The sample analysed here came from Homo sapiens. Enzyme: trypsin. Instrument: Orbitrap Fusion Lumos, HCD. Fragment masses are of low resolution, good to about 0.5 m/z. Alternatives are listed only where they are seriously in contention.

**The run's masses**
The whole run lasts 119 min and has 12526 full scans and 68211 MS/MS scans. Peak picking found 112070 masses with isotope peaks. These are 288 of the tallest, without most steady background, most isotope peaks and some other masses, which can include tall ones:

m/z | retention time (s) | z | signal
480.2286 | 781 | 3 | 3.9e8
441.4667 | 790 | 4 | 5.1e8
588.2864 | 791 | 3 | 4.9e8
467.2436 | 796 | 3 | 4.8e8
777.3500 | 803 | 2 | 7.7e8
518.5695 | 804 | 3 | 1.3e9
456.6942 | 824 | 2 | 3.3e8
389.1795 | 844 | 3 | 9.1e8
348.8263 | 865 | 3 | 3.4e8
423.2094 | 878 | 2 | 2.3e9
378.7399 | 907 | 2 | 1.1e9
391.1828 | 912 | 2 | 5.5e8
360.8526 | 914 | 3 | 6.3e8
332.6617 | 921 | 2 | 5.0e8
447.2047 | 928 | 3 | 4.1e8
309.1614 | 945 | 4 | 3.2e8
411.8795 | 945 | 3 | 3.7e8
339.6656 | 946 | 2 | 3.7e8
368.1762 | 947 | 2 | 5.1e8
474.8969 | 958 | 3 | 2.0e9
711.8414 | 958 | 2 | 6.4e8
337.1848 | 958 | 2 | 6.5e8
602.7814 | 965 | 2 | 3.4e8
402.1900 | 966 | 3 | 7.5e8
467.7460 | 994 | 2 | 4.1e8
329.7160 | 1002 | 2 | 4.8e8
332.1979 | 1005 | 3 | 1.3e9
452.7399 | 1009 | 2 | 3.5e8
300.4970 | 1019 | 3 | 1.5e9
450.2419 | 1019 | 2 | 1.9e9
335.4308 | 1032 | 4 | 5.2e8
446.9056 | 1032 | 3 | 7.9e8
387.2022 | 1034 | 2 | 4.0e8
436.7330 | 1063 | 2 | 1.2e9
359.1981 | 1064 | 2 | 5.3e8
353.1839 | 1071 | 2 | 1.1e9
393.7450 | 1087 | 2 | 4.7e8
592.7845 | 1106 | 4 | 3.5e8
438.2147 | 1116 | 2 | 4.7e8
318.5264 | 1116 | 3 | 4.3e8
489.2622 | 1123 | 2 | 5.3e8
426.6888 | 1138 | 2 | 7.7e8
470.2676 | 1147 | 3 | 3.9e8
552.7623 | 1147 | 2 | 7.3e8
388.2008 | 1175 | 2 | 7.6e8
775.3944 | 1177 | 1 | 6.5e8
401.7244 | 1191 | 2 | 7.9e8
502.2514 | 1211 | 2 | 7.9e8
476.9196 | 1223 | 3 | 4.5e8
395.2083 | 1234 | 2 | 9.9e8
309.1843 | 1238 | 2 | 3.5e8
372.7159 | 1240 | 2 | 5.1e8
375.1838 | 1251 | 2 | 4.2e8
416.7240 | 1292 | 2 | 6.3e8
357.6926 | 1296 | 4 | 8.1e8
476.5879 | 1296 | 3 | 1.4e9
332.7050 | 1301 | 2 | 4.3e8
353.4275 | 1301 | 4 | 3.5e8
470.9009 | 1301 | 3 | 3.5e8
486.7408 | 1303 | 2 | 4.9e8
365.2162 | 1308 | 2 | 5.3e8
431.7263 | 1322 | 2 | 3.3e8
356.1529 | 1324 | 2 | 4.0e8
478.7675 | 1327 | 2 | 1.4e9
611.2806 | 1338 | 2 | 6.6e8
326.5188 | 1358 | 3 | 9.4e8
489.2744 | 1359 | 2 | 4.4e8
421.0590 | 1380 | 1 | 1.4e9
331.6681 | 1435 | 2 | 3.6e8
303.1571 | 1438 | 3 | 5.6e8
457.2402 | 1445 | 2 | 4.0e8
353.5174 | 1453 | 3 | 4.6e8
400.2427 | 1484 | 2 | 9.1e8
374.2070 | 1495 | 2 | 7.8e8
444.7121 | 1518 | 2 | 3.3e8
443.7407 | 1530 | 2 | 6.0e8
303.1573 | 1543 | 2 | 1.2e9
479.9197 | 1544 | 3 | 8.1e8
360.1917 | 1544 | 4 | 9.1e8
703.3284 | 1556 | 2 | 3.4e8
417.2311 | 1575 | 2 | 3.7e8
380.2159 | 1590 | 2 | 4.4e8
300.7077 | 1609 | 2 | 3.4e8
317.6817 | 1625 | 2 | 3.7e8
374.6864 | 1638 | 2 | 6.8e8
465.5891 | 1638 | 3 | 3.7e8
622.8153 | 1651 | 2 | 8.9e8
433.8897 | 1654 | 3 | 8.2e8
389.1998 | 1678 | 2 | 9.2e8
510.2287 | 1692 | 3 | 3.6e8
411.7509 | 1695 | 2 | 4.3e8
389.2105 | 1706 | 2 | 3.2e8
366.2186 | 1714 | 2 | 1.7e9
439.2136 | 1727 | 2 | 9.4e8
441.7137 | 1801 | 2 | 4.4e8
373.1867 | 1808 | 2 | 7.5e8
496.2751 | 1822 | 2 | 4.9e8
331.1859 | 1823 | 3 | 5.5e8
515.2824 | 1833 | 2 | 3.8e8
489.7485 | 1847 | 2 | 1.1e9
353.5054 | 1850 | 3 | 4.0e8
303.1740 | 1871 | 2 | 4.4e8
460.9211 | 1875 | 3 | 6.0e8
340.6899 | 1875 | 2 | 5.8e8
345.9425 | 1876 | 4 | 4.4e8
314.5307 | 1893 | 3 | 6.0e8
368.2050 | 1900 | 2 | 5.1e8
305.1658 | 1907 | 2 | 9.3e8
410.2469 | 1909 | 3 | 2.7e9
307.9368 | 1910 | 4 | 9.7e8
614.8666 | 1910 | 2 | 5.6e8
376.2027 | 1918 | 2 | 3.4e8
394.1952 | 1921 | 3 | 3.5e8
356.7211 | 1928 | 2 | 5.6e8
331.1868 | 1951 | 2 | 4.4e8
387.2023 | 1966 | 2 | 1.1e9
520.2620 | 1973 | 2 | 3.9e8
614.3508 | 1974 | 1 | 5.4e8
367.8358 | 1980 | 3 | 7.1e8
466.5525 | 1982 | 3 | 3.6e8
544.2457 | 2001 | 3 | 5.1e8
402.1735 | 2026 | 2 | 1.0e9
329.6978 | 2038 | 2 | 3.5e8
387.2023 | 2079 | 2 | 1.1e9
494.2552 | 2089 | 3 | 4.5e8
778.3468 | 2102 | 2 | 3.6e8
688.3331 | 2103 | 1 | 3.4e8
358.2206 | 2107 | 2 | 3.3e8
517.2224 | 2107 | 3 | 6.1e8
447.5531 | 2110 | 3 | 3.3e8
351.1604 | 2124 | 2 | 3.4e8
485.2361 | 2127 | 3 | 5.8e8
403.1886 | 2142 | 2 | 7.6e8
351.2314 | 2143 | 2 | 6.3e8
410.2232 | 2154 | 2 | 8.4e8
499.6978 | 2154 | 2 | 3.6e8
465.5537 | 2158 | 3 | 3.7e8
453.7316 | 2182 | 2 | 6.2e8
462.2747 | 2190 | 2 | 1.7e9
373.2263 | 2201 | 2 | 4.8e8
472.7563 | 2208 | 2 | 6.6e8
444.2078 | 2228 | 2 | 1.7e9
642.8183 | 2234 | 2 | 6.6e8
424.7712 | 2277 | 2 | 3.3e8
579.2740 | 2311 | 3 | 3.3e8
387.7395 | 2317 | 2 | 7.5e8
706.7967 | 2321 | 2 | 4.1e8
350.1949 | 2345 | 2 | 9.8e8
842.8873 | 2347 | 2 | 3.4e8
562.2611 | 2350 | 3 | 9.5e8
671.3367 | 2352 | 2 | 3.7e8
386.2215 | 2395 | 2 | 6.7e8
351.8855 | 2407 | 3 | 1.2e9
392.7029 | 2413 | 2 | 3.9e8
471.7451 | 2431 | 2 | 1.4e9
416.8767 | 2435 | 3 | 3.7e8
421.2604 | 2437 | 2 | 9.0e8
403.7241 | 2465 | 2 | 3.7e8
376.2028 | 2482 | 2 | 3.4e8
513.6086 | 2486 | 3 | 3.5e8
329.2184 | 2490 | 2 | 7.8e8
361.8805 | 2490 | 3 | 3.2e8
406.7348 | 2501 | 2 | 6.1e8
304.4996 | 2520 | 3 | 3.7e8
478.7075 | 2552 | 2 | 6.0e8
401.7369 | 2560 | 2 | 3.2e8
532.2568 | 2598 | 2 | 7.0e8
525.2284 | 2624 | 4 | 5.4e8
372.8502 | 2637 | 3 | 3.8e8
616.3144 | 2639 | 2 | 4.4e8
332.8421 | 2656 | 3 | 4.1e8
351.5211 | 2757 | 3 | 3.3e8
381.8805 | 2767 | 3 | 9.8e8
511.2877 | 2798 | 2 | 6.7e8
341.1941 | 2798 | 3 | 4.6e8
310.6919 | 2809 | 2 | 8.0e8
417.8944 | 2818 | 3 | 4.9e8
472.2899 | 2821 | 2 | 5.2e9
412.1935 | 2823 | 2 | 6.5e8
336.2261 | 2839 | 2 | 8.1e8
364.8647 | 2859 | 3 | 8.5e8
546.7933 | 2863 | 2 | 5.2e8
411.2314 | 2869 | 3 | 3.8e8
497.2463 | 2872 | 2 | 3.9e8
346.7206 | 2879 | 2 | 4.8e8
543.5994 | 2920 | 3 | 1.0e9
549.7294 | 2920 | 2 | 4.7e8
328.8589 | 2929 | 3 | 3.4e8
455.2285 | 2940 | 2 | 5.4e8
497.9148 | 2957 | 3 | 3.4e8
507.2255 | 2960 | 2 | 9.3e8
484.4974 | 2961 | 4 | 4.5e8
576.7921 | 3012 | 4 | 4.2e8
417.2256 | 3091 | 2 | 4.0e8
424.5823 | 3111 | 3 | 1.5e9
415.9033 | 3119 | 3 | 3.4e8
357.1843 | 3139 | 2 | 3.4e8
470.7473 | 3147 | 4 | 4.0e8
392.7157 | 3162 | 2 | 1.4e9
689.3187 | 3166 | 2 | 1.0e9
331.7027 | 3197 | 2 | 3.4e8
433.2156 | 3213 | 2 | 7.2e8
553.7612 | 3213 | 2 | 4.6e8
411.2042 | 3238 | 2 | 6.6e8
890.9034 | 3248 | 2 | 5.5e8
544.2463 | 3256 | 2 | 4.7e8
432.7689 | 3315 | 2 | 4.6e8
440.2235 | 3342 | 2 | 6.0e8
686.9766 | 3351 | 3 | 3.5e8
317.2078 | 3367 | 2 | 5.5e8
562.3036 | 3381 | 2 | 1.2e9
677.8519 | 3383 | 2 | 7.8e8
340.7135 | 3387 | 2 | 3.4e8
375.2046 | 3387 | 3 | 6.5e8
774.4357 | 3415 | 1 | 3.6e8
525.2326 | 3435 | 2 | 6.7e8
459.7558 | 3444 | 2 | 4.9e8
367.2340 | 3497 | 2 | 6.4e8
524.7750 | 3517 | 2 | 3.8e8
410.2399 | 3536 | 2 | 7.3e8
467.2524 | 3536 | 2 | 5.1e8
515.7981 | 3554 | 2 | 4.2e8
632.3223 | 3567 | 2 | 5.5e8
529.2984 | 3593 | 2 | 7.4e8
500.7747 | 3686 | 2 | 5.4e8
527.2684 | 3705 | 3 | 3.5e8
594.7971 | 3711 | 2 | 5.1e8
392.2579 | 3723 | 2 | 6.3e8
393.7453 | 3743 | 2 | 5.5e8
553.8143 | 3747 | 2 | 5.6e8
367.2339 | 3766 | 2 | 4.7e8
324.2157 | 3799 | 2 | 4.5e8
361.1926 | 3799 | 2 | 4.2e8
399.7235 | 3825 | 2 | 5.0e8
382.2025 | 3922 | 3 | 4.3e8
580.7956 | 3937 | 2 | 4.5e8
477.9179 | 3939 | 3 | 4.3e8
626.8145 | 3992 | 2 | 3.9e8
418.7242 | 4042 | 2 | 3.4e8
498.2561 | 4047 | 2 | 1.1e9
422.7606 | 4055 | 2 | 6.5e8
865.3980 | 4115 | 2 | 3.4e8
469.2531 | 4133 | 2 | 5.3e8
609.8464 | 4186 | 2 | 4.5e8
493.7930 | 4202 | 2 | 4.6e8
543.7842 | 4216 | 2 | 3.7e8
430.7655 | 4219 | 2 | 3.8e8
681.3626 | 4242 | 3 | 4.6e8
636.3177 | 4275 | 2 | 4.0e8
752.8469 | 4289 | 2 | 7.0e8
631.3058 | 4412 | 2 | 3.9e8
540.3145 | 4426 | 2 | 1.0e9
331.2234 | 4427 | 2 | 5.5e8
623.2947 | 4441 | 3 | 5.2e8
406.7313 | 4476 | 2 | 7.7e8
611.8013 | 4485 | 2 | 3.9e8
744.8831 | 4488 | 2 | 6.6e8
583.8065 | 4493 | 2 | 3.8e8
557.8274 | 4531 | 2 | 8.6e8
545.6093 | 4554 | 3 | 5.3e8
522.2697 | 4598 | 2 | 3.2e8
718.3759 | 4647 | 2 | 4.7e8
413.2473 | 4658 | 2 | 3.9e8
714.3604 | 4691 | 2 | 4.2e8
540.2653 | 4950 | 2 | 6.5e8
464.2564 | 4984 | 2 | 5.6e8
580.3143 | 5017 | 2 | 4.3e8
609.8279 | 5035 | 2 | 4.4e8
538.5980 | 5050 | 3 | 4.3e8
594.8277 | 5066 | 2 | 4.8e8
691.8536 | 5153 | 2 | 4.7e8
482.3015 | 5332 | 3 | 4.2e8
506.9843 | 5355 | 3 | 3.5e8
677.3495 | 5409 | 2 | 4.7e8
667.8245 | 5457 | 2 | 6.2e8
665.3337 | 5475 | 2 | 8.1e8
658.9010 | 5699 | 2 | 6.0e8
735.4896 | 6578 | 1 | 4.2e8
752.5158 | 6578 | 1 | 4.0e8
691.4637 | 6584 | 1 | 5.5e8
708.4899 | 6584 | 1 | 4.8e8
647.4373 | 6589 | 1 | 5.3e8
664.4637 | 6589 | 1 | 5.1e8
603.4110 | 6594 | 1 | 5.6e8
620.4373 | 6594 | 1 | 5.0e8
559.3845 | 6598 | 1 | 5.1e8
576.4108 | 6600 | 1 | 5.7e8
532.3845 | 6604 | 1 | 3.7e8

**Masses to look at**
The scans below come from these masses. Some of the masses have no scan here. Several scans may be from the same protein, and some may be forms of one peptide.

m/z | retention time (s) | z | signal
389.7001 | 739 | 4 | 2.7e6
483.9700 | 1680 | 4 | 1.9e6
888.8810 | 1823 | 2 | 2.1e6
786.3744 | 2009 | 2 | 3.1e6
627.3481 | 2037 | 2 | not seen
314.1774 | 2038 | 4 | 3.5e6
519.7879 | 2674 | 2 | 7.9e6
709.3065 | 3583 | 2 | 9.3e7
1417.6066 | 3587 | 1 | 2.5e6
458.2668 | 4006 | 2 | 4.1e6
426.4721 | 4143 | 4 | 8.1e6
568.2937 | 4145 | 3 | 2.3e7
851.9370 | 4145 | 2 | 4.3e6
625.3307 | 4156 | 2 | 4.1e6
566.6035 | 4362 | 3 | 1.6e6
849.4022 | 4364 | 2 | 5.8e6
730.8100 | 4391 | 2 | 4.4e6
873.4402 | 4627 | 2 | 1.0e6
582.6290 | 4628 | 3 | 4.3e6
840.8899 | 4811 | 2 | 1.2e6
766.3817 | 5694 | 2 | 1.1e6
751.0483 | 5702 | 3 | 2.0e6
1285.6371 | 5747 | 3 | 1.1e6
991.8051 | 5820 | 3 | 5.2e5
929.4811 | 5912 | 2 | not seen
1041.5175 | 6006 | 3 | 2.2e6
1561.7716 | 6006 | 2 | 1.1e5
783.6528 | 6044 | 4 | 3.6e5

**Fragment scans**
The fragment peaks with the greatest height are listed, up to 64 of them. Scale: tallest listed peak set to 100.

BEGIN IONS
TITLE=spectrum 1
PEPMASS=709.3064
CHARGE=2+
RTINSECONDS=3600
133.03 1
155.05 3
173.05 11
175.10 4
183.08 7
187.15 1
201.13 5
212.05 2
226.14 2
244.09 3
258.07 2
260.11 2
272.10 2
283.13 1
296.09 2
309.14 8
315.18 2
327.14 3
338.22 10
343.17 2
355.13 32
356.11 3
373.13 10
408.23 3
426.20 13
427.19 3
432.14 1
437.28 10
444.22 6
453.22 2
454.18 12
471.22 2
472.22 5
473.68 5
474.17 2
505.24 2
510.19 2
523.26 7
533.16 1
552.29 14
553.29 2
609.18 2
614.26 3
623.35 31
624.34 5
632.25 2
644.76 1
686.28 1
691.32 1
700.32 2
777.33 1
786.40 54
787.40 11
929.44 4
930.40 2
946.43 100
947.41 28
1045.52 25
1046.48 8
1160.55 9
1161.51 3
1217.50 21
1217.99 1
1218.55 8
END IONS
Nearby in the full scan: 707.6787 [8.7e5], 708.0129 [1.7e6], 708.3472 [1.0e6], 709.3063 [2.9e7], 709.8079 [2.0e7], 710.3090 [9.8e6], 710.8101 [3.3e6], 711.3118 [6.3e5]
Peptide candidates:
* EAGDVC(cam)YADVYR, high, 99%
Peak assignments: [(946.43, "y7"), (786.40, "y6"), (355.13, "b4-18"), (623.35, "y5"), (947.41, "y7 M+1"), (1045.52, "y8"), (1217.50, "y10"), (552.29, "y4"), (454.18, "b5-18"), (173.05, "a2"), (787.40, "y6 M+1"), (437.28, "y3"), (373.13, "b4"), (338.22, "y2"), (1160.55, "y9"), (1046.48, "y8 M+1"), (183.08, "b2-18"), (523.26, "y8^2"), (444.22, "a5"), (473.68, "y7^2"), (201.13, "b2"), (624.34, "y5 M+1"), (472.22, "b5"), (175.10, "y1"), (929.44, "y7-17"), (614.26, "b6-18"), (1161.51, "y9 M+1"), (632.25, "b6"), (553.29, "y4 M+1"), (930.40, "y7-17 M+1"), (777.33, "b7-18")]

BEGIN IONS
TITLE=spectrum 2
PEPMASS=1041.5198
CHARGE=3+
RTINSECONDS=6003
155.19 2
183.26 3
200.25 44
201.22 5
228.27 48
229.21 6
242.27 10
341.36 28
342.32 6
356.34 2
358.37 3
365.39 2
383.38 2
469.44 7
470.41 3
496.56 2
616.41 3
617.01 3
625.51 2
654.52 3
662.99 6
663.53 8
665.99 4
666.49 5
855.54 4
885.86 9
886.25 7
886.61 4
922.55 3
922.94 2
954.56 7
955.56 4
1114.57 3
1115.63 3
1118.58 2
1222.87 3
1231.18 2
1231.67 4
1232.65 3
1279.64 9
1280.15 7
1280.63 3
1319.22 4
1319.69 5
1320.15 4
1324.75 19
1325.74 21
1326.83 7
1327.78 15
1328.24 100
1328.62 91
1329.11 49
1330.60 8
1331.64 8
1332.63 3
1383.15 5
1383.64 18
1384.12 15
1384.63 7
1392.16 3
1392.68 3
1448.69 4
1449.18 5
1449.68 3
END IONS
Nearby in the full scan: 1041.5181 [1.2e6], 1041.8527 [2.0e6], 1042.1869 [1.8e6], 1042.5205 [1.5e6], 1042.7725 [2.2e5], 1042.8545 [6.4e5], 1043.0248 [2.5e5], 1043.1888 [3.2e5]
Peptide candidates:
* NIIQPPSC(cam)VLHYYNVPLC(cam)VTEETFTK, fairly high, 90%
Peak assignments: [(228.27, "b2"), (200.25, "a2"), (341.36, "b3"), (1324.75, "y11"), (1327.78, "y22^2"), (885.86, "y22^3"), (663.53, "b6"), (469.44, "b4"), (954.56, "y8"), (662.99, "y11^2"), (855.54, "y7"), (955.56, "y8 M+1"), (1114.57, "y9"), (470.41, "b4 M+1"), (1115.63, "y9 M+1"), (625.51, "y5")]

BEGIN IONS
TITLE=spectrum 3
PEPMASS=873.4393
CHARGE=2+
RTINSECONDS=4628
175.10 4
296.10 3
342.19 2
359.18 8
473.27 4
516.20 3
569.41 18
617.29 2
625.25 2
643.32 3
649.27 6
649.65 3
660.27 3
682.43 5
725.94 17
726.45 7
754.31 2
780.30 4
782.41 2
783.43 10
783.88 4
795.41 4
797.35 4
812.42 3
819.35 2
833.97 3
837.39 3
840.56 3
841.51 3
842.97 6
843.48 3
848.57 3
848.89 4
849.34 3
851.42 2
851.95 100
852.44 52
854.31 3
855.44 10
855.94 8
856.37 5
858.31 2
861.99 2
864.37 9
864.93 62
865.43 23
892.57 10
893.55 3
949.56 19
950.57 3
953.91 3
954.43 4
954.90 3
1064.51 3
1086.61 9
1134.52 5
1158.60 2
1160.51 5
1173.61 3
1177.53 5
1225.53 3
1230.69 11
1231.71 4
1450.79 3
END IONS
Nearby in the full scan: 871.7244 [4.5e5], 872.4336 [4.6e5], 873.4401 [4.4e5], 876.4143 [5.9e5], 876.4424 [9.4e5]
Peptide candidates:
* (carb)-HDGYGSHGPLLPLPSR, fairly high, 90%
Peak assignments: [(949.56, "y9"), (569.41, "y5"), (725.94, "y14^2"), (1230.69, "y12"), (783.43, "y15^2"), (892.57, "y8"), (1086.61, "y10"), (864.37, "p-18^2"), (359.18, "y3"), (1177.53, "b11"), (682.43, "y6"), (795.41, "y7"), (797.35, "b7"), (1231.71, "y12 M+1"), (175.10, "y1"), (780.30, "b7-17"), (854.31, "b8"), (893.55, "y8 M+1"), (516.20, "b4"), (950.57, "y9 M+1"), (1173.61, "y11"), (660.27, "b6"), (1450.79, "y14"), (296.10, "b2"), (1064.51, "b10"), (342.19, "y3-17")]

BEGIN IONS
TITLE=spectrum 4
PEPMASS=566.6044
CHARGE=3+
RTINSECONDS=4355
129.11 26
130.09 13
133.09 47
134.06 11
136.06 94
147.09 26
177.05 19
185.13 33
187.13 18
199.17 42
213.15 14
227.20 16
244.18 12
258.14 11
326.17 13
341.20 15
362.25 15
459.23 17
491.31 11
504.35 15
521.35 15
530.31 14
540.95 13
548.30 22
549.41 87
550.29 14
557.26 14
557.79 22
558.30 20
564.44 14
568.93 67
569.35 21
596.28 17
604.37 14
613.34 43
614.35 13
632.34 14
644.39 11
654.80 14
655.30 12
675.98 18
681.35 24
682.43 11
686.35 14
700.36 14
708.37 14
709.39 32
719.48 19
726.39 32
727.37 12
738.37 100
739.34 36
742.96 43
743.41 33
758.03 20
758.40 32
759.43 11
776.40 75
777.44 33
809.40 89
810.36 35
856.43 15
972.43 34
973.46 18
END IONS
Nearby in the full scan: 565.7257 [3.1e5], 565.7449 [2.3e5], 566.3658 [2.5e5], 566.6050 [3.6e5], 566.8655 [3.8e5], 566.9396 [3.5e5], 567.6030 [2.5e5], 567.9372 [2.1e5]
Peptide candidates:
* AALNGADIYAGC(cam)C(cam)TLK, fairly high, 90%
Peak assignments: [(738.37, "y6"), (136.06, "imm. Y"), (809.40, "y7"), (776.40, "b15^2"), (613.34, "b7"), (739.34, "y6 M+1"), (810.36, "y7 M+1"), (972.43, "y8"), (726.39, "b8"), (147.09, "y1"), (129.11, "y1-18"), (681.35, "y5"), (973.46, "y8 M+1"), (596.28, "b7-17"), (521.35, "y4"), (341.20, "y5^2"), (708.37, "b8-18"), (614.35, "b7 M+1"), (727.37, "b8 M+1"), (682.43, "y5 M+1")]

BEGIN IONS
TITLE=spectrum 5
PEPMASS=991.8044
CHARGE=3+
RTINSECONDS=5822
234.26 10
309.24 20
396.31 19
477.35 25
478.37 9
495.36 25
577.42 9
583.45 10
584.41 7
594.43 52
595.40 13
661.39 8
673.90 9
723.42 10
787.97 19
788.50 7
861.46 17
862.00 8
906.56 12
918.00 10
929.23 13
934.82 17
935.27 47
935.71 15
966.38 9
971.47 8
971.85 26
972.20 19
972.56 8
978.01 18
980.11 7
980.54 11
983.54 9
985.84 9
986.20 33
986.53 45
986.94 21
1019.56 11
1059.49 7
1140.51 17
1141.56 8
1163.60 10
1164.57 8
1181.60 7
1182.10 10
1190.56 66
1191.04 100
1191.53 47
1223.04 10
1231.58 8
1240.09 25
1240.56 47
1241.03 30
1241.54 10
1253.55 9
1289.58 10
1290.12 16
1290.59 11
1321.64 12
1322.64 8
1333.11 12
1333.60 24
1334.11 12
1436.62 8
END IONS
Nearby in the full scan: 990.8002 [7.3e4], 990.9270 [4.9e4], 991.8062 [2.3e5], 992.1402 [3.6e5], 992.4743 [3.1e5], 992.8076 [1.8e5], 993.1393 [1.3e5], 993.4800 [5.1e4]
Peptide candidates:
* (carb)-QHSVVPSQIFELEDGTSSYKDFAMSK, low, 40%
Peak assignments: [(1191.04, "y21^2"), (594.43, "b5"), (935.27, "y25^3"), (1240.56, "y22^2"), (986.20, "p-18^3"), (477.35, "b4-18"), (495.36, "b4"), (1333.60, "y24^2"), (309.24, "b2"), (396.31, "b3"), (978.01, "y17^2"), (1290.12, "y23^2"), (595.40, "b5 M+1"), (906.56, "b8"), (1321.64, "y12"), (1019.56, "b9"), (1163.60, "y10"), (583.45, "y5"), (234.26, "y2"), (577.42, "b5-17"), (478.37, "b4-18 M+1"), (1322.64, "y12 M+1"), (661.39, "y12^2"), (1436.62, "y13"), (972.56, "y8-17"), (971.47, "y8-18"), (1164.57, "y10 M+1"), (1059.49, "y9-17"), (1181.60, "y21-18^2")]

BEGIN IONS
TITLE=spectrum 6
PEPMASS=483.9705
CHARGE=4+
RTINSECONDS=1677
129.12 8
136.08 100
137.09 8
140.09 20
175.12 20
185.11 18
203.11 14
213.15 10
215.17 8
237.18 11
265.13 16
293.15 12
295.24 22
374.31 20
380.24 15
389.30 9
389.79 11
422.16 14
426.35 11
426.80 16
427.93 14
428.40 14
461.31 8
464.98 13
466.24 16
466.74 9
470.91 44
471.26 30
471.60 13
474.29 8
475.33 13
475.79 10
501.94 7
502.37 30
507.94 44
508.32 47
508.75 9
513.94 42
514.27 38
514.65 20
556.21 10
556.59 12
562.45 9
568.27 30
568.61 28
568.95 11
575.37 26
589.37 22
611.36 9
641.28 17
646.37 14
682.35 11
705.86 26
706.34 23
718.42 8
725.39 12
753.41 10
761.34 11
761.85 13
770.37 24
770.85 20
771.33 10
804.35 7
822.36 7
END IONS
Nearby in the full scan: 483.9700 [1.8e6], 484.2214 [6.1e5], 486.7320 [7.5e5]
Peptide candidates:
* ETYEEDREYESQAKR, high, 99%
Peak assignments: [(136.08, "imm. Y"), (470.91, "y11^3"), (513.94, "y12^3"), (502.37, "y4"), (705.86, "y11^2"), (770.37, "y12^2"), (589.37, "y5"), (374.31, "y3"), (175.12, "y1"), (641.28, "y10^2"), (203.11, "a2"), (213.15, "b2-18"), (718.42, "y6")]

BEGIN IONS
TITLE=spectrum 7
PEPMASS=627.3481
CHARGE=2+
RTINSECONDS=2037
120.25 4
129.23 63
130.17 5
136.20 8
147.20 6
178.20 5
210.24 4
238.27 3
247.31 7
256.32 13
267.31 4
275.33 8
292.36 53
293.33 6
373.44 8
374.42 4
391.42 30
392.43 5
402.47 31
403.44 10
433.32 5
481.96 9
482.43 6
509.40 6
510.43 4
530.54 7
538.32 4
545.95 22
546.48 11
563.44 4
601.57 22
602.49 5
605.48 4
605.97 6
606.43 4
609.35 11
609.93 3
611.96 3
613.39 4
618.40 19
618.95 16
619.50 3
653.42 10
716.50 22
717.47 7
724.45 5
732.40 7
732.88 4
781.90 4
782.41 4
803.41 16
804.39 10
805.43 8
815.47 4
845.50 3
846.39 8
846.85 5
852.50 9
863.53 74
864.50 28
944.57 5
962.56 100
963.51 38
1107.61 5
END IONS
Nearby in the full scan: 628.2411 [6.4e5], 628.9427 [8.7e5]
Peptide candidates:
* YKVFDAKPSAK, high, 99%
Peak assignments: [(962.56, "y9"), (863.53, "y8"), (129.23, "y1-18"), (292.36, "b2"), (963.51, "y9 M+1"), (402.47, "y4"), (391.42, "b3"), (864.50, "y8 M+1"), (545.95, "y10^2"), (601.57, "y6"), (716.50, "y7"), (618.40, "p-18^2"), (653.42, "b5"), (403.44, "y4 M+1"), (481.96, "y9^2"), (852.50, "b7"), (373.44, "b3-18"), (275.33, "b2-17"), (717.47, "y7 M+1"), (530.54, "y5"), (147.20, "y1"), (944.57, "y9-18"), (392.43, "b3 M+1"), (724.45, "b6"), (602.49, "y6 M+1"), (1107.61, "b10"), (120.25, "imm. F"), (538.32, "b4"), (845.50, "y8-18")]

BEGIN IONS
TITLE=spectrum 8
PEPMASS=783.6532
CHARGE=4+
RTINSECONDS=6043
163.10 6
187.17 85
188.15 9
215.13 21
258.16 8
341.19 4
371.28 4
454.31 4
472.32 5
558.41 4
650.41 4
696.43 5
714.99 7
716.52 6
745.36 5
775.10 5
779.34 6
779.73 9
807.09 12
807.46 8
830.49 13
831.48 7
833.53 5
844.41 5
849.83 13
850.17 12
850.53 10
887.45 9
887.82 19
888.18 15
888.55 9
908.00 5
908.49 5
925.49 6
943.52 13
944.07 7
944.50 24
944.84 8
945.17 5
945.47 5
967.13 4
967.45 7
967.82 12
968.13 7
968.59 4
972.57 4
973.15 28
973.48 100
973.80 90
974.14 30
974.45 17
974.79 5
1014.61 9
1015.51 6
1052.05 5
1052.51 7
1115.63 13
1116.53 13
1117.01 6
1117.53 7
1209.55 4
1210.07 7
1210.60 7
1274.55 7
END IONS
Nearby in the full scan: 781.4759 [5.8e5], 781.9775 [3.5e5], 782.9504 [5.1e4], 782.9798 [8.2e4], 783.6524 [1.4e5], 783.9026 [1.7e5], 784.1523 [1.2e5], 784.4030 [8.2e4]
Peptide candidates:
* TLSGLLEWEC(cam)KTDAVEALTALNHYQIR, high, 99%
Peak assignments: [(973.48, "y25^3"), (187.17, "a2"), (215.13, "b2"), (887.82, "y22^3"), (830.49, "y6"), (1115.63, "y9"), (943.52, "y7"), (849.83, "y21^3"), (807.09, "y20^3"), (1014.61, "y8"), (714.99, "y12^2"), (831.48, "y6 M+1"), (1210.60, "y10-18"), (1015.51, "y8 M+1"), (716.52, "y5"), (1052.05, "y18^2"), (696.43, "b7-18"), (472.32, "b5"), (454.31, "b5-18"), (1209.55, "y20^2"), (558.41, "y9^2"), (341.19, "b4-18")]

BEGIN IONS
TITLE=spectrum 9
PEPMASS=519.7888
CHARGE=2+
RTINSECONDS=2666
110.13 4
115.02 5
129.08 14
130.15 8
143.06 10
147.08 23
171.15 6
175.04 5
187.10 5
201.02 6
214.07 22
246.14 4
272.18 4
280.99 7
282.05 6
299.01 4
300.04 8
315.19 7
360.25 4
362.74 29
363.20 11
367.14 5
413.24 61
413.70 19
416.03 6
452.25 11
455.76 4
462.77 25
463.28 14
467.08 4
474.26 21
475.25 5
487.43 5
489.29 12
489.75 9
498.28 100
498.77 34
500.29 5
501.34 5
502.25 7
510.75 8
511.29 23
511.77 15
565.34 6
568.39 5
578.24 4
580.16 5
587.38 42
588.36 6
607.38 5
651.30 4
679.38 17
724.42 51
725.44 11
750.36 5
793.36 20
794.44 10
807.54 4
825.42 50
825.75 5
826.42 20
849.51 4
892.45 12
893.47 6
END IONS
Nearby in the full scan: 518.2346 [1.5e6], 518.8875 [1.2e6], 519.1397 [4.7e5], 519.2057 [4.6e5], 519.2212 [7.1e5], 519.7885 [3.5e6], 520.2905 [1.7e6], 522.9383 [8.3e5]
Peptide candidates:
* (carb)-AVTHLNNVK, fairly high, 85%
Peak assignments: [(413.24, "y7^2"), (724.42, "y6"), (825.42, "y7"), (587.38, "y5"), (362.74, "y6^2"), (462.77, "y8^2"), (147.08, "y1"), (214.07, "b2"), (474.26, "y4"), (793.36, "b7"), (679.38, "b6"), (511.77, "p-17^2"), (129.08, "y1-18"), (892.45, "b8"), (725.44, "y6 M+1"), (452.25, "b4"), (794.44, "b7 M+1"), (510.75, "p-18^2"), (315.19, "b3"), (565.34, "b5"), (893.47, "b8 M+1"), (588.36, "y5 M+1"), (475.25, "y4 M+1"), (115.02, "b1"), (246.14, "y2"), (110.13, "imm. H"), (651.30, "a6"), (807.54, "y7-18"), (360.25, "y3")]

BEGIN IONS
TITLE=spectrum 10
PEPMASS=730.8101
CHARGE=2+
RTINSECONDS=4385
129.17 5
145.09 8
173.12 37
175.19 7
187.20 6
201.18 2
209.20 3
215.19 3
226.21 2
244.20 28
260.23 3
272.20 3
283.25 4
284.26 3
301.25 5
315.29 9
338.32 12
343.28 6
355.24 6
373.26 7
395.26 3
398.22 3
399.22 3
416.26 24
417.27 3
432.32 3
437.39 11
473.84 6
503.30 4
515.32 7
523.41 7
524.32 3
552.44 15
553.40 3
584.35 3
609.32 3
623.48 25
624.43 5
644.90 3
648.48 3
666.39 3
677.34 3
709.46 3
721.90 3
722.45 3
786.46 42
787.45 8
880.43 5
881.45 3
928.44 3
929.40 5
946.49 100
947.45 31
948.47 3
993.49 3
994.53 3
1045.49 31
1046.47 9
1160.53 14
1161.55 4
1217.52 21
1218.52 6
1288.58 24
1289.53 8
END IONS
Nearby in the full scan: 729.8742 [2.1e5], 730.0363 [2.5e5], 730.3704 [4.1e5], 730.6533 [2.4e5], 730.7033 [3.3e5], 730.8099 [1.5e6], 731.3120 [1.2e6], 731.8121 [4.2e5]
Against scan 1, this peptide measures about 43.01 Da heavier. Recurring here: that scan's y5, y6, y7, y7^2, y8, y8^2, y9 and y10. Shifted by that mass: that scan's b2 to 244.20, b4 to 416.26, b5 to 515.32.
Peptide candidates:
* (carb)-EAGDVC(cam)YADVYR, fairly high, 85%
Peak assignments: [(946.49, "y7"), (786.46, "y6"), (173.12, "b1"), (947.45, "y7 M+1"), (1045.49, "y8"), (244.20, "b2"), (623.48, "y5"), (1288.58, "y11"), (416.26, "b4"), (1217.52, "y10"), (552.44, "y4"), (1160.53, "y9"), (338.32, "y2"), (437.39, "y3"), (1046.47, "y8 M+1"), (145.09, "a1"), (787.45, "y6 M+1"), (1289.53, "y11 M+1"), (523.41, "y8^2"), (175.19, "y1"), (515.32, "b5"), (1218.52, "y10 M+1"), (473.84, "y7^2"), (624.43, "y5 M+1"), (929.40, "y7-17"), (301.25, "b3"), (1161.55, "y9 M+1"), (283.25, "b3-18"), (398.22, "b4-18"), (721.90, "p-18^2"), (417.27, "b4 M+1"), (644.90, "y11^2"), (553.40, "y4 M+1"), (928.44, "y7-18"), (609.32, "y10^2"), (226.21, "b2-18")]

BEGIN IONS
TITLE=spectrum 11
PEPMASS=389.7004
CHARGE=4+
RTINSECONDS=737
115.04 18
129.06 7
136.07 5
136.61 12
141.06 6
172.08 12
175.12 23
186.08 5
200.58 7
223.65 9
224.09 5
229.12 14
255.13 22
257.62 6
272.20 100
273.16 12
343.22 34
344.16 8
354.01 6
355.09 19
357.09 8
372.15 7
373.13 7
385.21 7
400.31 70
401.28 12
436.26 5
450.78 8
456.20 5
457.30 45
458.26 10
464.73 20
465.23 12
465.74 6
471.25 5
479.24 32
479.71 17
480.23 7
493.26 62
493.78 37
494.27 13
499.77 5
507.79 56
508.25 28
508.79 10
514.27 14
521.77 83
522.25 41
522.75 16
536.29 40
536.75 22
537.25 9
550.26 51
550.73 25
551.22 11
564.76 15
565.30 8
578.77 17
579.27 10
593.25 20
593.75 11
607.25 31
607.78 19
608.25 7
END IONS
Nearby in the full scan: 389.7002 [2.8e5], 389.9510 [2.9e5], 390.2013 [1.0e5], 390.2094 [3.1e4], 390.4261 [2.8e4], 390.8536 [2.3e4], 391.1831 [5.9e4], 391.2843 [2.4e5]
Peptide candidates:
* SGRGTGR(me2)GGGGGGGGGAPR, low, 40%
* SGR(me2)GTGRGGGGGGGGGAPR, low, 40%
The fragments leave the site open.
Peak assignments, taking the likeliest candidate: [(272.20, "y2"), (521.77, "b13^2"), (400.31, "y4 or y11^2"), (493.26, "b12^2"), (550.26, "b14^2"), (457.30, "y5"), (343.22, "y3"), (607.25, "b16^2"), (175.12, "y1"), (255.13, "y2-17"), (464.73, "b11^2"), (578.77, "b15^2"), (229.12, "y5^2"), (514.27, "y6"), (136.61, "y2^2"), (458.26, "y5 M+1"), (257.62, "y6^2"), (436.26, "b10^2")]

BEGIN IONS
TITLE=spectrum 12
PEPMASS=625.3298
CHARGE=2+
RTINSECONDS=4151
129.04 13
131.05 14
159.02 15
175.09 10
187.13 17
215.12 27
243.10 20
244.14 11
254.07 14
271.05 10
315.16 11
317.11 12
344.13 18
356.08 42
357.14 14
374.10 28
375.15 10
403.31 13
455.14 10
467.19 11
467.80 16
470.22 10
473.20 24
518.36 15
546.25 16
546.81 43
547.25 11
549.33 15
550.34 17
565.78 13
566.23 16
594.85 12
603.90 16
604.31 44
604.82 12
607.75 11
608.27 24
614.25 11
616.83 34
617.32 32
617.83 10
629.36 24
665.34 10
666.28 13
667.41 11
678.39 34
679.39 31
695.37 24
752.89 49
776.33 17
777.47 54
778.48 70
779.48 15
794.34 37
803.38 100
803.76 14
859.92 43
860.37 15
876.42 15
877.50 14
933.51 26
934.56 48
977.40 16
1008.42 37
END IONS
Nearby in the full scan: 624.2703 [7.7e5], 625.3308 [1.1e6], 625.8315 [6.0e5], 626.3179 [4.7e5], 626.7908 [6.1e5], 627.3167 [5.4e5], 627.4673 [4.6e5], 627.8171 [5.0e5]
Peptide candidates:
* (carb)-DGTGVVEFVRK, low, 60%
Peak assignments: [(777.47, "y6"), (546.81, "y10^2"), (356.08, "b4-18"), (678.39, "y5"), (374.10, "b4"), (933.51, "y8"), (473.20, "b5"), (876.42, "y7"), (159.02, "b1"), (549.33, "y4"), (357.14, "b4-18 M+1"), (131.05, "a1"), (129.04, "y1-18"), (317.11, "b3"), (375.15, "b4 M+1"), (455.14, "b5-18")]

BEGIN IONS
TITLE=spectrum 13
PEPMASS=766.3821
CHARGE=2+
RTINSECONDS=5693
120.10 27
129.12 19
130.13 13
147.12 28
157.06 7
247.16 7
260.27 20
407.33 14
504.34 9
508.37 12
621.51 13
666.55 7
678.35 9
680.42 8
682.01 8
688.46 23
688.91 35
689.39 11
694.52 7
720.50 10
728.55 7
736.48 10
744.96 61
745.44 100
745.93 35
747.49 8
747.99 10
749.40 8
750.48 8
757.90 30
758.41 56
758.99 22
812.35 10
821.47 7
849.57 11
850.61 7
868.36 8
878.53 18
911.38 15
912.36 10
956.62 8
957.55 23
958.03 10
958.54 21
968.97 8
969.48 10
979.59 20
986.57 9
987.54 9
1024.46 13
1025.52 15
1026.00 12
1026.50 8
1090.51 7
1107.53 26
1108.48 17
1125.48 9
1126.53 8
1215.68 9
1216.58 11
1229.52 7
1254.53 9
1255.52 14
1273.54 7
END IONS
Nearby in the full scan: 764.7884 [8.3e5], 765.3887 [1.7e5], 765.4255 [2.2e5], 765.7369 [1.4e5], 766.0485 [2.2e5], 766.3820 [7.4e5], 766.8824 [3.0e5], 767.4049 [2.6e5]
Peptide candidates:
* (carb)-LC(cam)NDHEVLTFIK, fairly high, 90%
Peak assignments: [(147.12, "y1"), (120.10, "imm. F"), (1107.53, "b9-18"), (688.46, "y11^2"), (260.27, "y2"), (129.12, "a1 or y1-18"), (911.38, "b7"), (407.33, "y3"), (1255.52, "b10-17"), (1024.46, "b8"), (621.51, "y5"), (508.37, "y4"), (849.57, "y7"), (812.35, "b6"), (720.50, "y6"), (912.36, "b7 M+1"), (986.57, "y8"), (1254.53, "b10-18"), (1125.48, "b9"), (1215.68, "y10"), (1126.53, "b9 M+1"), (850.61, "y7 M+1"), (157.06, "b1")]

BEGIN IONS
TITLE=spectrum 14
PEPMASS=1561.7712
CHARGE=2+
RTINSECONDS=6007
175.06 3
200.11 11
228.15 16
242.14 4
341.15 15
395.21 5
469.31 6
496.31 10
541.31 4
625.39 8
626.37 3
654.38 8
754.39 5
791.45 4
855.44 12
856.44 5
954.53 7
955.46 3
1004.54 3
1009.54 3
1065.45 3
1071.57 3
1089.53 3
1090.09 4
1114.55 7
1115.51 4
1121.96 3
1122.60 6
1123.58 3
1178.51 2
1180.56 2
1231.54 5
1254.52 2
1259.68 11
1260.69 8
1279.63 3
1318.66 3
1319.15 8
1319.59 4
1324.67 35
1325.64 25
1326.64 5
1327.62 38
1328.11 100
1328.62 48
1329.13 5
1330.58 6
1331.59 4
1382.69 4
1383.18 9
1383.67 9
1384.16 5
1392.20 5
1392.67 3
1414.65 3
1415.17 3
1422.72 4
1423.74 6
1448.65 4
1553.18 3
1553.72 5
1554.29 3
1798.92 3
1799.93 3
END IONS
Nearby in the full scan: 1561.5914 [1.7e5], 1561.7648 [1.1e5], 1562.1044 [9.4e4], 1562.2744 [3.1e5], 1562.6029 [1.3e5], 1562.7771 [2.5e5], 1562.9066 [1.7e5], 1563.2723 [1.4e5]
Same neutral mass as scan 2, at another charge and at about the same time. Recurring here: that scan's b3, b4, y5, y7, y8, y9, y11 and y22^2.
Peptide candidates:
* NIIQPPSC(cam)VLHYYNVPLC(cam)VTEETFTK, high, 99%
Peak assignments: [(1328.11, "y22^2"), (1324.67, "y11"), (1325.64, "y11 M+1"), (228.15, "b2"), (341.15, "b3"), (855.44, "y7"), (1259.68, "b11"), (200.11, "a2"), (496.31, "y4"), (1260.69, "b11 M+1"), (625.39, "y5"), (1114.55, "y9"), (954.53, "y8"), (1423.74, "y12"), (469.31, "b4"), (1122.60, "b10"), (395.21, "y3"), (754.39, "y6"), (856.44, "y7 M+1"), (1115.51, "y9 M+1"), (1422.72, "b12"), (1382.69, "y23-18^2"), (1123.58, "b10 M+1"), (1009.54, "b9"), (1798.92, "b15"), (1799.93, "b15 M+1"), (626.37, "y5 M+1"), (955.46, "y8 M+1"), (1318.66, "y22-18^2")]

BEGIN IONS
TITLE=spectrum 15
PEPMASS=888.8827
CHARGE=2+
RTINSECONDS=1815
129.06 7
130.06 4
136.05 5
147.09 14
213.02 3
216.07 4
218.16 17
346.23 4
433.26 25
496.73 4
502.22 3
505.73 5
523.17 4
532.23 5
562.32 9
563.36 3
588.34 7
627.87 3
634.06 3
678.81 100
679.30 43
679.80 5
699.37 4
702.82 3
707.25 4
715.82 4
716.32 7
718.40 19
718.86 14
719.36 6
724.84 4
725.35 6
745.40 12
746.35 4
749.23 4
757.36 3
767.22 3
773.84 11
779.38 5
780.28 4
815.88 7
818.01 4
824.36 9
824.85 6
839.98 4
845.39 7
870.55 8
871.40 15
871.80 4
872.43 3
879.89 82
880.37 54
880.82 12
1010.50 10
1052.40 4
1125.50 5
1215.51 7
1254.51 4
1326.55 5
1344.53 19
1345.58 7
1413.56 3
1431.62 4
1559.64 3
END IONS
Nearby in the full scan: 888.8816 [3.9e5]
Relative to scan 6, the neutral mass is about 156.10 Da lighter. Shifted by that mass, divided by the ion's charge: scan 6's y3 to 218.16 (y2 here), y4 to 346.23 (y3 here), y5 to 433.26 (y4 here), y6 to 562.32 (y5 here), y11^2 to 627.87 (y10^2 here).
Peptide candidates:
* ETYEEDREYESQAK, high, 99%
Peak assignments: [(879.89, "p-18^2"), (433.26, "y4"), (1344.53, "b10"), (218.16, "y2"), (147.09, "y1"), (773.84, "y12^2"), (1010.50, "y8"), (824.36, "y13^2"), (562.32, "y5"), (129.06, "y1-18"), (1215.51, "b9"), (1345.58, "b10 M+1"), (725.35, "y6"), (136.05, "imm. Y"), (1326.55, "b10-18"), (1125.50, "y9"), (505.73, "y8^2"), (1254.51, "y10"), (1431.62, "b11"), (749.23, "b6-18"), (1052.40, "b8"), (523.17, "b4"), (346.23, "y3"), (1413.56, "b11-18"), (1559.64, "b12"), (627.87, "y10^2"), (213.02, "b2-18"), (767.22, "b6")]

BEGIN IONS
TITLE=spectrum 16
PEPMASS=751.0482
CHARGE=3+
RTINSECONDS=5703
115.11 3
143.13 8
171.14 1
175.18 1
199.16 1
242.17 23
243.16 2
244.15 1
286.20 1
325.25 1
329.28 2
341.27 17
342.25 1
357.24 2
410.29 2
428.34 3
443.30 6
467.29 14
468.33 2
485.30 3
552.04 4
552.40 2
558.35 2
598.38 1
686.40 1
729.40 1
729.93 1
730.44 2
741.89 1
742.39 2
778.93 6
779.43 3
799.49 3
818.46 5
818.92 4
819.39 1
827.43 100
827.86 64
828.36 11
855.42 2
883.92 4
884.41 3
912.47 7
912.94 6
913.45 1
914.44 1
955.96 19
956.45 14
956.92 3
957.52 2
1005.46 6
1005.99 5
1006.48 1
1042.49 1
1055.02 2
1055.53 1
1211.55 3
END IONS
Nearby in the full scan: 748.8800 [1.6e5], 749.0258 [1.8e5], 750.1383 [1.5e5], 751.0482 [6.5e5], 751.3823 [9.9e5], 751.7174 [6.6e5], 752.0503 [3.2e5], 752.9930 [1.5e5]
Peptide candidates:
* (carb)-VVVSGLPPSGSWQDLKDHMR, fairly high, 90%
Peak assignments: [(827.43, "y14^2"), (242.17, "b2"), (955.96, "y17^2"), (341.27, "b3"), (467.29, "b5-18"), (143.13, "b1"), (912.47, "y16^2"), (443.30, "y3"), (778.93, "y13^2"), (1005.99, "y18^2"), (818.46, "y14-18^2"), (883.92, "y15^2"), (552.04, "y14^3"), (428.34, "b4"), (799.49, "y6"), (1211.55, "y9-17"), (485.30, "b5"), (115.11, "a1"), (468.33, "b5-18 M+1")]

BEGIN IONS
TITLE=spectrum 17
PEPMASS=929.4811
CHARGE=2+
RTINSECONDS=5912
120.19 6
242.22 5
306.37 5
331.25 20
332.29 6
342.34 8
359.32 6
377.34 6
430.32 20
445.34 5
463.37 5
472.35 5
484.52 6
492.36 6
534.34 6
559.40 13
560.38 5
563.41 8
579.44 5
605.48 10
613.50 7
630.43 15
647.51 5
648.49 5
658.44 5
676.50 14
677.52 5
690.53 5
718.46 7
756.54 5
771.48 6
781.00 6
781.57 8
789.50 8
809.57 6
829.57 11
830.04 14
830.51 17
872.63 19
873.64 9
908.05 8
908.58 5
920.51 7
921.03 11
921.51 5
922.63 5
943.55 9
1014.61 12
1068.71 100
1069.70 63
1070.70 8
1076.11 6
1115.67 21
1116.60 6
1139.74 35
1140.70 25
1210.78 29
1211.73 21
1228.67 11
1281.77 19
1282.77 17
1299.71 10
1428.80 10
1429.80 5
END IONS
Relative to scan 8, the neutral mass is about 1273.64 Da lighter. Recurring here: that scan's y6, y7, y8 and y9.
Peptide candidates:
* (carb)-TDAVEALTALNHYQIR, fairly high, 90%
Peak assignments: [(1210.78, "y10-18"), (1211.73, "y10-18 M+1"), (1115.67, "y9"), (331.25, "b3"), (430.32, "b4"), (1281.77, "y11-18"), (830.51, "y6"), (1282.77, "y11-18 M+1"), (630.43, "b6"), (559.40, "b5"), (1014.61, "y8"), (1228.67, "y10"), (1428.80, "y12"), (1299.71, "y11"), (943.55, "y7"), (920.51, "p-18^2"), (1116.60, "y9 M+1"), (1429.80, "y12 M+1"), (579.44, "y4"), (560.38, "b5 M+1"), (242.22, "b2-18")]

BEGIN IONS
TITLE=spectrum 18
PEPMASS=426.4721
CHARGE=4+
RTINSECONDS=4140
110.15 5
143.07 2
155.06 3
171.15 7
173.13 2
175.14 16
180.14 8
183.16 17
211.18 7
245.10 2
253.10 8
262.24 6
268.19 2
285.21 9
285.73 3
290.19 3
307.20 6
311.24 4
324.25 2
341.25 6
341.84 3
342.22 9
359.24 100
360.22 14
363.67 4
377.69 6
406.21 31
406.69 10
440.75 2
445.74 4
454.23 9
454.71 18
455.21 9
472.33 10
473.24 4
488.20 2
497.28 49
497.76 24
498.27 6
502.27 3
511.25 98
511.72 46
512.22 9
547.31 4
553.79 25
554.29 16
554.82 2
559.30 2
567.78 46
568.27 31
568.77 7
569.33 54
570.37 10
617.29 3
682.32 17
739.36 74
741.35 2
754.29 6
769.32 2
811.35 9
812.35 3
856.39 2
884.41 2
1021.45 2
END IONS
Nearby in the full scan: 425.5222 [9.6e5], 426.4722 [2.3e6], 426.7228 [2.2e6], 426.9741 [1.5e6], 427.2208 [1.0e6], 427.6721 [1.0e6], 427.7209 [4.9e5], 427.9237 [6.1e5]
Relative to scan 3, this peptide measures about 43.00 Da lighter. Recurring here: that scan's y1, y3, y5 and y6. Moved by the same mass: scan 3's b2 to 253.10, b6 to 617.29, b7 to 754.29, b8 to 811.35, b10 to 1021.45.
Peptide candidates:
* HDGYGSHGPLLPLPSR, high, 99%
Peak assignments: [(359.24, "y3"), (511.25, "b10^2"), (569.33, "y5"), (567.78, "b11^2"), (406.21, "b8^2"), (454.71, "b9^2"), (682.32, "y6"), (175.14, "y1"), (360.22, "y3 M+1"), (472.33, "y4"), (570.37, "y5 M+1"), (285.21, "y5^2"), (811.35, "b8"), (253.10, "b2"), (180.14, "y3^2"), (754.29, "b7"), (262.24, "y2"), (377.69, "b7^2"), (445.74, "b9-18^2"), (812.35, "b8 M+1"), (617.29, "b6"), (1021.45, "b10")]

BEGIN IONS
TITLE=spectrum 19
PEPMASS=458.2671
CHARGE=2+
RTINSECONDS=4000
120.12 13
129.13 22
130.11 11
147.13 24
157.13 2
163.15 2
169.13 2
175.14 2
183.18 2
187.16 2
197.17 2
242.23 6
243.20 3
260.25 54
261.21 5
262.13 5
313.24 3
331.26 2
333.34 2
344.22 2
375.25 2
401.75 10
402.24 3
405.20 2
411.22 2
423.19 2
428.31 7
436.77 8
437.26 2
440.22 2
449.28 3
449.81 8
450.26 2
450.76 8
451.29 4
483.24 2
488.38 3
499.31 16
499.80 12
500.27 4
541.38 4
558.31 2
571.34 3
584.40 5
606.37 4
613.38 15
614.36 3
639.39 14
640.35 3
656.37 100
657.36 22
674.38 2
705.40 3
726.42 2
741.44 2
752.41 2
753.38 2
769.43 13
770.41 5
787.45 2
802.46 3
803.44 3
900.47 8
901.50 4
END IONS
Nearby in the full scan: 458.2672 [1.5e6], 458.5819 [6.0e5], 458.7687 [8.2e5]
Peptide candidates:
* (carb)-IRDIDLK, low, 55%
Peak assignments: [(656.37, "b5"), (260.25, "y2"), (147.13, "y1"), (129.13, "a1 or y1-18"), (657.36, "b5 M+1"), (639.39, "b5-17"), (769.43, "b6"), (428.31, "b3"), (242.23, "y2-18"), (770.41, "b6 M+1"), (541.38, "b4"), (640.35, "b5-17 M+1"), (488.38, "y4"), (313.24, "b2"), (449.28, "p-18^2"), (752.41, "b6-17"), (411.22, "b3-17"), (375.25, "y3")]

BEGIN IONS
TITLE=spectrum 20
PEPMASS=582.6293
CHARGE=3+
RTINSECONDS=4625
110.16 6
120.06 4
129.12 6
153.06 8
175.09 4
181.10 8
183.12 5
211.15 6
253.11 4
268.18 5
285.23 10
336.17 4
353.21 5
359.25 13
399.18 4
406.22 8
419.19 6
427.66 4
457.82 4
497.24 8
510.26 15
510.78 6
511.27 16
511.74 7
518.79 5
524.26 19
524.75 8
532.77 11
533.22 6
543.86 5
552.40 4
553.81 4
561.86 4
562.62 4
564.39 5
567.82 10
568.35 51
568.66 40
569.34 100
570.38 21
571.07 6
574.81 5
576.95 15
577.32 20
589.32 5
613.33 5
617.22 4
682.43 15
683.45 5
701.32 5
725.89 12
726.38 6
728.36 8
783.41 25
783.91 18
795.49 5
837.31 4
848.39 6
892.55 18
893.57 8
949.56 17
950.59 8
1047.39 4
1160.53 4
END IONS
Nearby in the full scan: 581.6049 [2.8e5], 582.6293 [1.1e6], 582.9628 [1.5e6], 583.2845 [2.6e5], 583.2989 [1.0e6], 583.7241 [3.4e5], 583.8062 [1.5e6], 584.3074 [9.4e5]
Same neutral mass as scan 3, at another charge and at about the same time. Recurring here: that scan's y3, y5, y6, y7, y8, y9, y14^2 and y15^2.
Peptide candidates:
* (carb)-HDGYGSHGPLLPLPSR, fairly high, 85%
Peak assignments: [(569.34, "y5"), (783.41, "y15^2"), (570.38, "y5 M+1"), (892.55, "y8"), (949.56, "y9"), (576.95, "p-18^3"), (682.43, "y6"), (359.25, "y3"), (725.89, "y14^2"), (532.77, "b10^2"), (285.23, "y5^2"), (950.59, "y9 M+1"), (181.10, "b1"), (524.75, "b15^3"), (153.06, "a1"), (893.57, "y8 M+1"), (110.16, "imm. H"), (589.32, "b11^2"), (795.49, "y7"), (683.45, "y6 M+1"), (268.18, "a2"), (353.21, "b3"), (543.86, "y10^2"), (552.40, "y5-17"), (427.66, "b8^2"), (175.09, "y1"), (399.18, "b7^2")]

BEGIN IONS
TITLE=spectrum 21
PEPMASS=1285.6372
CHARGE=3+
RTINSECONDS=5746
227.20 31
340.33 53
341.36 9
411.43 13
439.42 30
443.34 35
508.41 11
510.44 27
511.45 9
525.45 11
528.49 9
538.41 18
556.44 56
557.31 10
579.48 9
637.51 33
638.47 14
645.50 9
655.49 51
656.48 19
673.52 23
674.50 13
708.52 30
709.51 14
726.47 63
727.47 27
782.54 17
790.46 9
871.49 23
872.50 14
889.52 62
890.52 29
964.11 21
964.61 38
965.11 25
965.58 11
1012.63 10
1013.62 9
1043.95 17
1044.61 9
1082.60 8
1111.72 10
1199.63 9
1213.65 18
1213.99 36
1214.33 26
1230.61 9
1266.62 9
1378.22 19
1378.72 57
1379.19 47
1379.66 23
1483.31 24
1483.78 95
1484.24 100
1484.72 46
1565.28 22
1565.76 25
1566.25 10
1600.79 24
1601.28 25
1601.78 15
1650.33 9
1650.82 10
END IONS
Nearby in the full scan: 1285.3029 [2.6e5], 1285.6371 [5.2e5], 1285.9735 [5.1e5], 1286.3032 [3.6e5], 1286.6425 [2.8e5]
Peptide candidates:
* DTPELVAYPLPQASSSYMHGGN(deam)PSGSVVMVSGLHQLK, very low, 35%
* DTPELVAYPLPQASSSYMHGGNPSGSVVMVSGLHQLK via the M+1 peak, very low, 20%
A deamidated peptide is hard to tell from a heavier isotope of the unmodified one.
Peak assignments, taking the likeliest candidate: [(1483.78, "y29^2"), (726.47, "b7"), (889.52, "b8"), (1378.72, "y27^2"), (556.44, "b5"), (655.49, "b6"), (1213.99, "y35^3"), (443.34, "b4"), (637.51, "b6-18"), (708.52, "b7-18"), (890.52, "b8 M+1"), (727.47, "b7 M+1"), (871.49, "b8-18"), (1565.28, "y30^2"), (656.48, "b6 M+1"), (538.41, "b5-18"), (782.54, "y7"), (709.51, "b7-18 M+1"), (872.50, "b8-18 M+1"), (525.45, "y4"), (508.41, "y4-17"), (1012.63, "y9"), (557.31, "b5 M+1"), (1111.72, "y10"), (1650.33, "y32^2"), (1044.61, "b19^2"), (1230.61, "y24^2")]

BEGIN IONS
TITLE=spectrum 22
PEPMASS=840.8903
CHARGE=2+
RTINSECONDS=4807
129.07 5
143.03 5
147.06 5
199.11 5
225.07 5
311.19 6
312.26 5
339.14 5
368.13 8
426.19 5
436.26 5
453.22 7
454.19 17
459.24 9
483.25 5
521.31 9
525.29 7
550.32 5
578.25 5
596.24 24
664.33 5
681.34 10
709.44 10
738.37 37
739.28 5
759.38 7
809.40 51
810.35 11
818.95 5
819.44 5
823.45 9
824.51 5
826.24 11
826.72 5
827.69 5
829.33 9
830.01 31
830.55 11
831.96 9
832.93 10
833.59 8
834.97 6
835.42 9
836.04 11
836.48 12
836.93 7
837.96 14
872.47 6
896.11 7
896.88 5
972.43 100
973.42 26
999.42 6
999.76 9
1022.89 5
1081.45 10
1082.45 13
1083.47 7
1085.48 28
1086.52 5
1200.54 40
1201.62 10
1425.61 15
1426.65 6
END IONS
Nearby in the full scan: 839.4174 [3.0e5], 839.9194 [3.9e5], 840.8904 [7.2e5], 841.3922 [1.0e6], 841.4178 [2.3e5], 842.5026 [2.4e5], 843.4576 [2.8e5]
Relative to scan 4, this peptide measures about 17.03 Da lighter. The peaks in common include scan 4's y1, y4, y5, y6, y7 and y8. Shifted by that mass: scan 4's b7 to 596.24, b8 to 709.44.
Peptide candidates:
* AALN(-nh3)GADIYAGC(cam)C(cam)TLK, medium, 65%
Peak assignments: [(972.43, "y8"), (809.40, "y7"), (1200.54, "y10"), (738.37, "y6"), (1085.48, "y9"), (973.42, "y8 M+1"), (596.24, "b7"), (1425.61, "y13"), (810.35, "y7 M+1"), (681.34, "y5"), (1201.62, "y10 M+1"), (709.44, "b8"), (831.96, "p-18^2"), (521.31, "y4"), (453.22, "a6"), (1426.65, "y13 M+1"), (872.47, "b9"), (739.28, "y6 M+1"), (1086.52, "y9 M+1"), (664.33, "y5-17"), (578.25, "b7-18"), (129.07, "y1-18"), (143.03, "b2"), (147.06, "y1")]

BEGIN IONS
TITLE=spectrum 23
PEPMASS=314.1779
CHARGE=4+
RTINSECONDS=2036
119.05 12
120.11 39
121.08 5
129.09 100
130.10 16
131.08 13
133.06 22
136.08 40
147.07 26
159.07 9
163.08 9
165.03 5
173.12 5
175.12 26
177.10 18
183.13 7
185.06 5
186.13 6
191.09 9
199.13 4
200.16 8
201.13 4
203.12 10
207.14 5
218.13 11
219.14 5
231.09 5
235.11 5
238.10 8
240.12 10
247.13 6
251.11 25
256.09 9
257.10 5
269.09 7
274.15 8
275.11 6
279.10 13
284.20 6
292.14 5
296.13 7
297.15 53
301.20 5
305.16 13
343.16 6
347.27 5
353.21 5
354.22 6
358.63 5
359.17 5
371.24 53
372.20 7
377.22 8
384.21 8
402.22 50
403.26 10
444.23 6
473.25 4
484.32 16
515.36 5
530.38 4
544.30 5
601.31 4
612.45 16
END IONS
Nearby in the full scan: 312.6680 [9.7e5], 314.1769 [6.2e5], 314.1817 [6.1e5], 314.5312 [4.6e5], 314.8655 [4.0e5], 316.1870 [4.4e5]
Same neutral mass as scan 7, in a different charge state and at about the same time. Shared peaks include scan 7's b2, y1, y4, y5 and y6.
Peptide candidates:
* YKVFDAKPSAK, high, 99%
Peak assignments: [(129.09, "y1-18"), (402.22, "y4"), (136.08, "imm. Y"), (120.11, "imm. F"), (147.07, "y1"), (305.16, "y3"), (218.13, "y2"), (403.26, "y4 M+1"), (274.15, "b2-18"), (384.21, "y4-18"), (292.14, "b2"), (301.20, "y6^2"), (530.38, "y5"), (601.31, "y6")]

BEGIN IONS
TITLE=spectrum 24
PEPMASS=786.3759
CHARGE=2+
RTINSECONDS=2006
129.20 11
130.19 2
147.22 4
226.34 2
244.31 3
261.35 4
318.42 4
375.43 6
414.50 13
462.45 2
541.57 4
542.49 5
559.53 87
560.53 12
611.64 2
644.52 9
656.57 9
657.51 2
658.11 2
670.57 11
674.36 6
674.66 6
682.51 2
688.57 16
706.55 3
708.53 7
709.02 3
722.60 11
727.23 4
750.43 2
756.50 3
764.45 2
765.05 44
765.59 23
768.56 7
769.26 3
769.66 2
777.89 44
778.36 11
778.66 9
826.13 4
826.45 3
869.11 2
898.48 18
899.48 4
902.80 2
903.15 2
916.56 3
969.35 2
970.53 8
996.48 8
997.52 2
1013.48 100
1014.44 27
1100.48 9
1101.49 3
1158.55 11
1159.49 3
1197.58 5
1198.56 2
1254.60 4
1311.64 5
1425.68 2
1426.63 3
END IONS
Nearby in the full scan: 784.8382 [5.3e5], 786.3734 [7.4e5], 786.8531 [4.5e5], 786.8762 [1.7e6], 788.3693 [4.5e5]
Peptide candidates:
* (carb)-ITRPGNTDDPSGGNK, medium, 75%
Peak assignments: [(1013.48, "b9"), (559.53, "y6"), (1014.44, "b9 M+1"), (765.59, "b7-18"), (898.48, "b8"), (414.50, "b3"), (560.53, "y6 M+1"), (1158.55, "y12"), (129.20, "a1 or y1-18"), (656.57, "y7-18 or b13^2"), (708.53, "y14^2"), (674.66, "y7"), (375.43, "y4"), (542.49, "y6-17"), (1197.58, "b11"), (1311.64, "b13"), (147.22, "y1"), (261.35, "y2"), (899.48, "b8 M+1"), (541.57, "y6-18"), (1254.60, "b12"), (318.42, "y3"), (244.31, "y2-17"), (1159.49, "y12 M+1"), (1198.56, "b11 M+1"), (1425.68, "b14"), (462.45, "y5"), (682.51, "b6")]

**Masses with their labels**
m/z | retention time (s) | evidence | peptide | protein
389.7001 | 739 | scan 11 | SGRGTGR(me2)GGGGGGGGGAPR (only a guess) | SRSF1, if the peptide is right
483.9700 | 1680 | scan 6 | ETYEEDREYESQAKR | HNRNPLL
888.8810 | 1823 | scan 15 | ETYEEDREYESQAK | HNRNPLL
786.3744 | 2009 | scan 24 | (carb)-ITRPGNTDDPSGGNK (uncertain) | HNRNPLL, if the peptide is right
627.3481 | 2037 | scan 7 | YKVFDAKPSAK | HNRNPLL
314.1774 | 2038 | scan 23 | YKVFDAKPSAK | HNRNPLL
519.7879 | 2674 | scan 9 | (carb)-AVTHLNNVK | HNRNPLL
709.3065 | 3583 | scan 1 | EAGDVC(cam)YADVYR | SRSF1
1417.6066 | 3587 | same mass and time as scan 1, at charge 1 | EAGDVC(cam)YADVYR | SRSF1
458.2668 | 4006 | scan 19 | (carb)-IRDIDLK (uncertain) | SRSF1 (or a close relative), if the peptide is right
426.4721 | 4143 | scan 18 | HDGYGSHGPLLPLPSR | HNRNPLL
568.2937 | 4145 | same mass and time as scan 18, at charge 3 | HDGYGSHGPLLPLPSR | HNRNPLL
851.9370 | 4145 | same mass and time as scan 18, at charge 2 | HDGYGSHGPLLPLPSR | HNRNPLL
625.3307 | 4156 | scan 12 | (carb)-DGTGVVEFVRK (uncertain) | SRSF1, if the peptide is right
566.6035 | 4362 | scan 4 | AALNGADIYAGC(cam)C(cam)TLK | HNRNPLL
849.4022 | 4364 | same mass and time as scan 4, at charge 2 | AALNGADIYAGC(cam)C(cam)TLK | HNRNPLL
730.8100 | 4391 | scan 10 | (carb)-EAGDVC(cam)YADVYR | SRSF1
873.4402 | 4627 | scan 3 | (carb)-HDGYGSHGPLLPLPSR | HNRNPLL
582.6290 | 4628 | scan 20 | (carb)-HDGYGSHGPLLPLPSR | HNRNPLL
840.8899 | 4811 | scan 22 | AALN(-nh3)GADIYAGC(cam)C(cam)TLK (uncertain) | HNRNPLL, if the peptide is right
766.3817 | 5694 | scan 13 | (carb)-LC(cam)NDHEVLTFIK | HNRNPLL
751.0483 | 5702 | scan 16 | (carb)-VVVSGLPPSGSWQDLKDHMR | SRSF1
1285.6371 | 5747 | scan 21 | DTPELVAYPLPQASSSYMHGGN(deam)PSGSVVMVSGLHQLK (only a guess) | HNRNPLL, if the peptide is right
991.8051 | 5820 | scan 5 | (carb)-QHSVVPSQIFELEDGTSSYKDFAMSK (only a guess) | HNRNPLL, if the peptide is right
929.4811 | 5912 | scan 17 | (carb)-TDAVEALTALNHYQIR | HNRNPLL
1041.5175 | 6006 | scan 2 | NIIQPPSC(cam)VLHYYNVPLC(cam)VTEETFTK | HNRNPLL
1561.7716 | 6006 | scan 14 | NIIQPPSC(cam)VLHYYNVPLC(cam)VTEETFTK | HNRNPLL
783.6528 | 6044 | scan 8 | TLSGLLEWEC(cam)KTDAVEALTALNHYQIR | HNRNPLL

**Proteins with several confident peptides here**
- Scans 1, 10 and 16: 2 peptides of Serine/arginine-rich splicing factor 1 (SRSF1, Q07955). These scans cover residues 123-154 of its 248 residues. Scans 11, 12 and 19 may belong here too.
- Scans 2, 3, 4, 6, 7, 8, 9, 13, 14, 15, 17, 18, 20 and 23: 10 peptides of Heterogeneous nuclear ribonucleoprotein L-like (HNRNPLL, Q8WVV9). These scans cover residues 10-24, 223-238, 288-303, 388-396 and 447-522 of its 542 residues. Scans 5, 21, 22 and 24 may belong here too.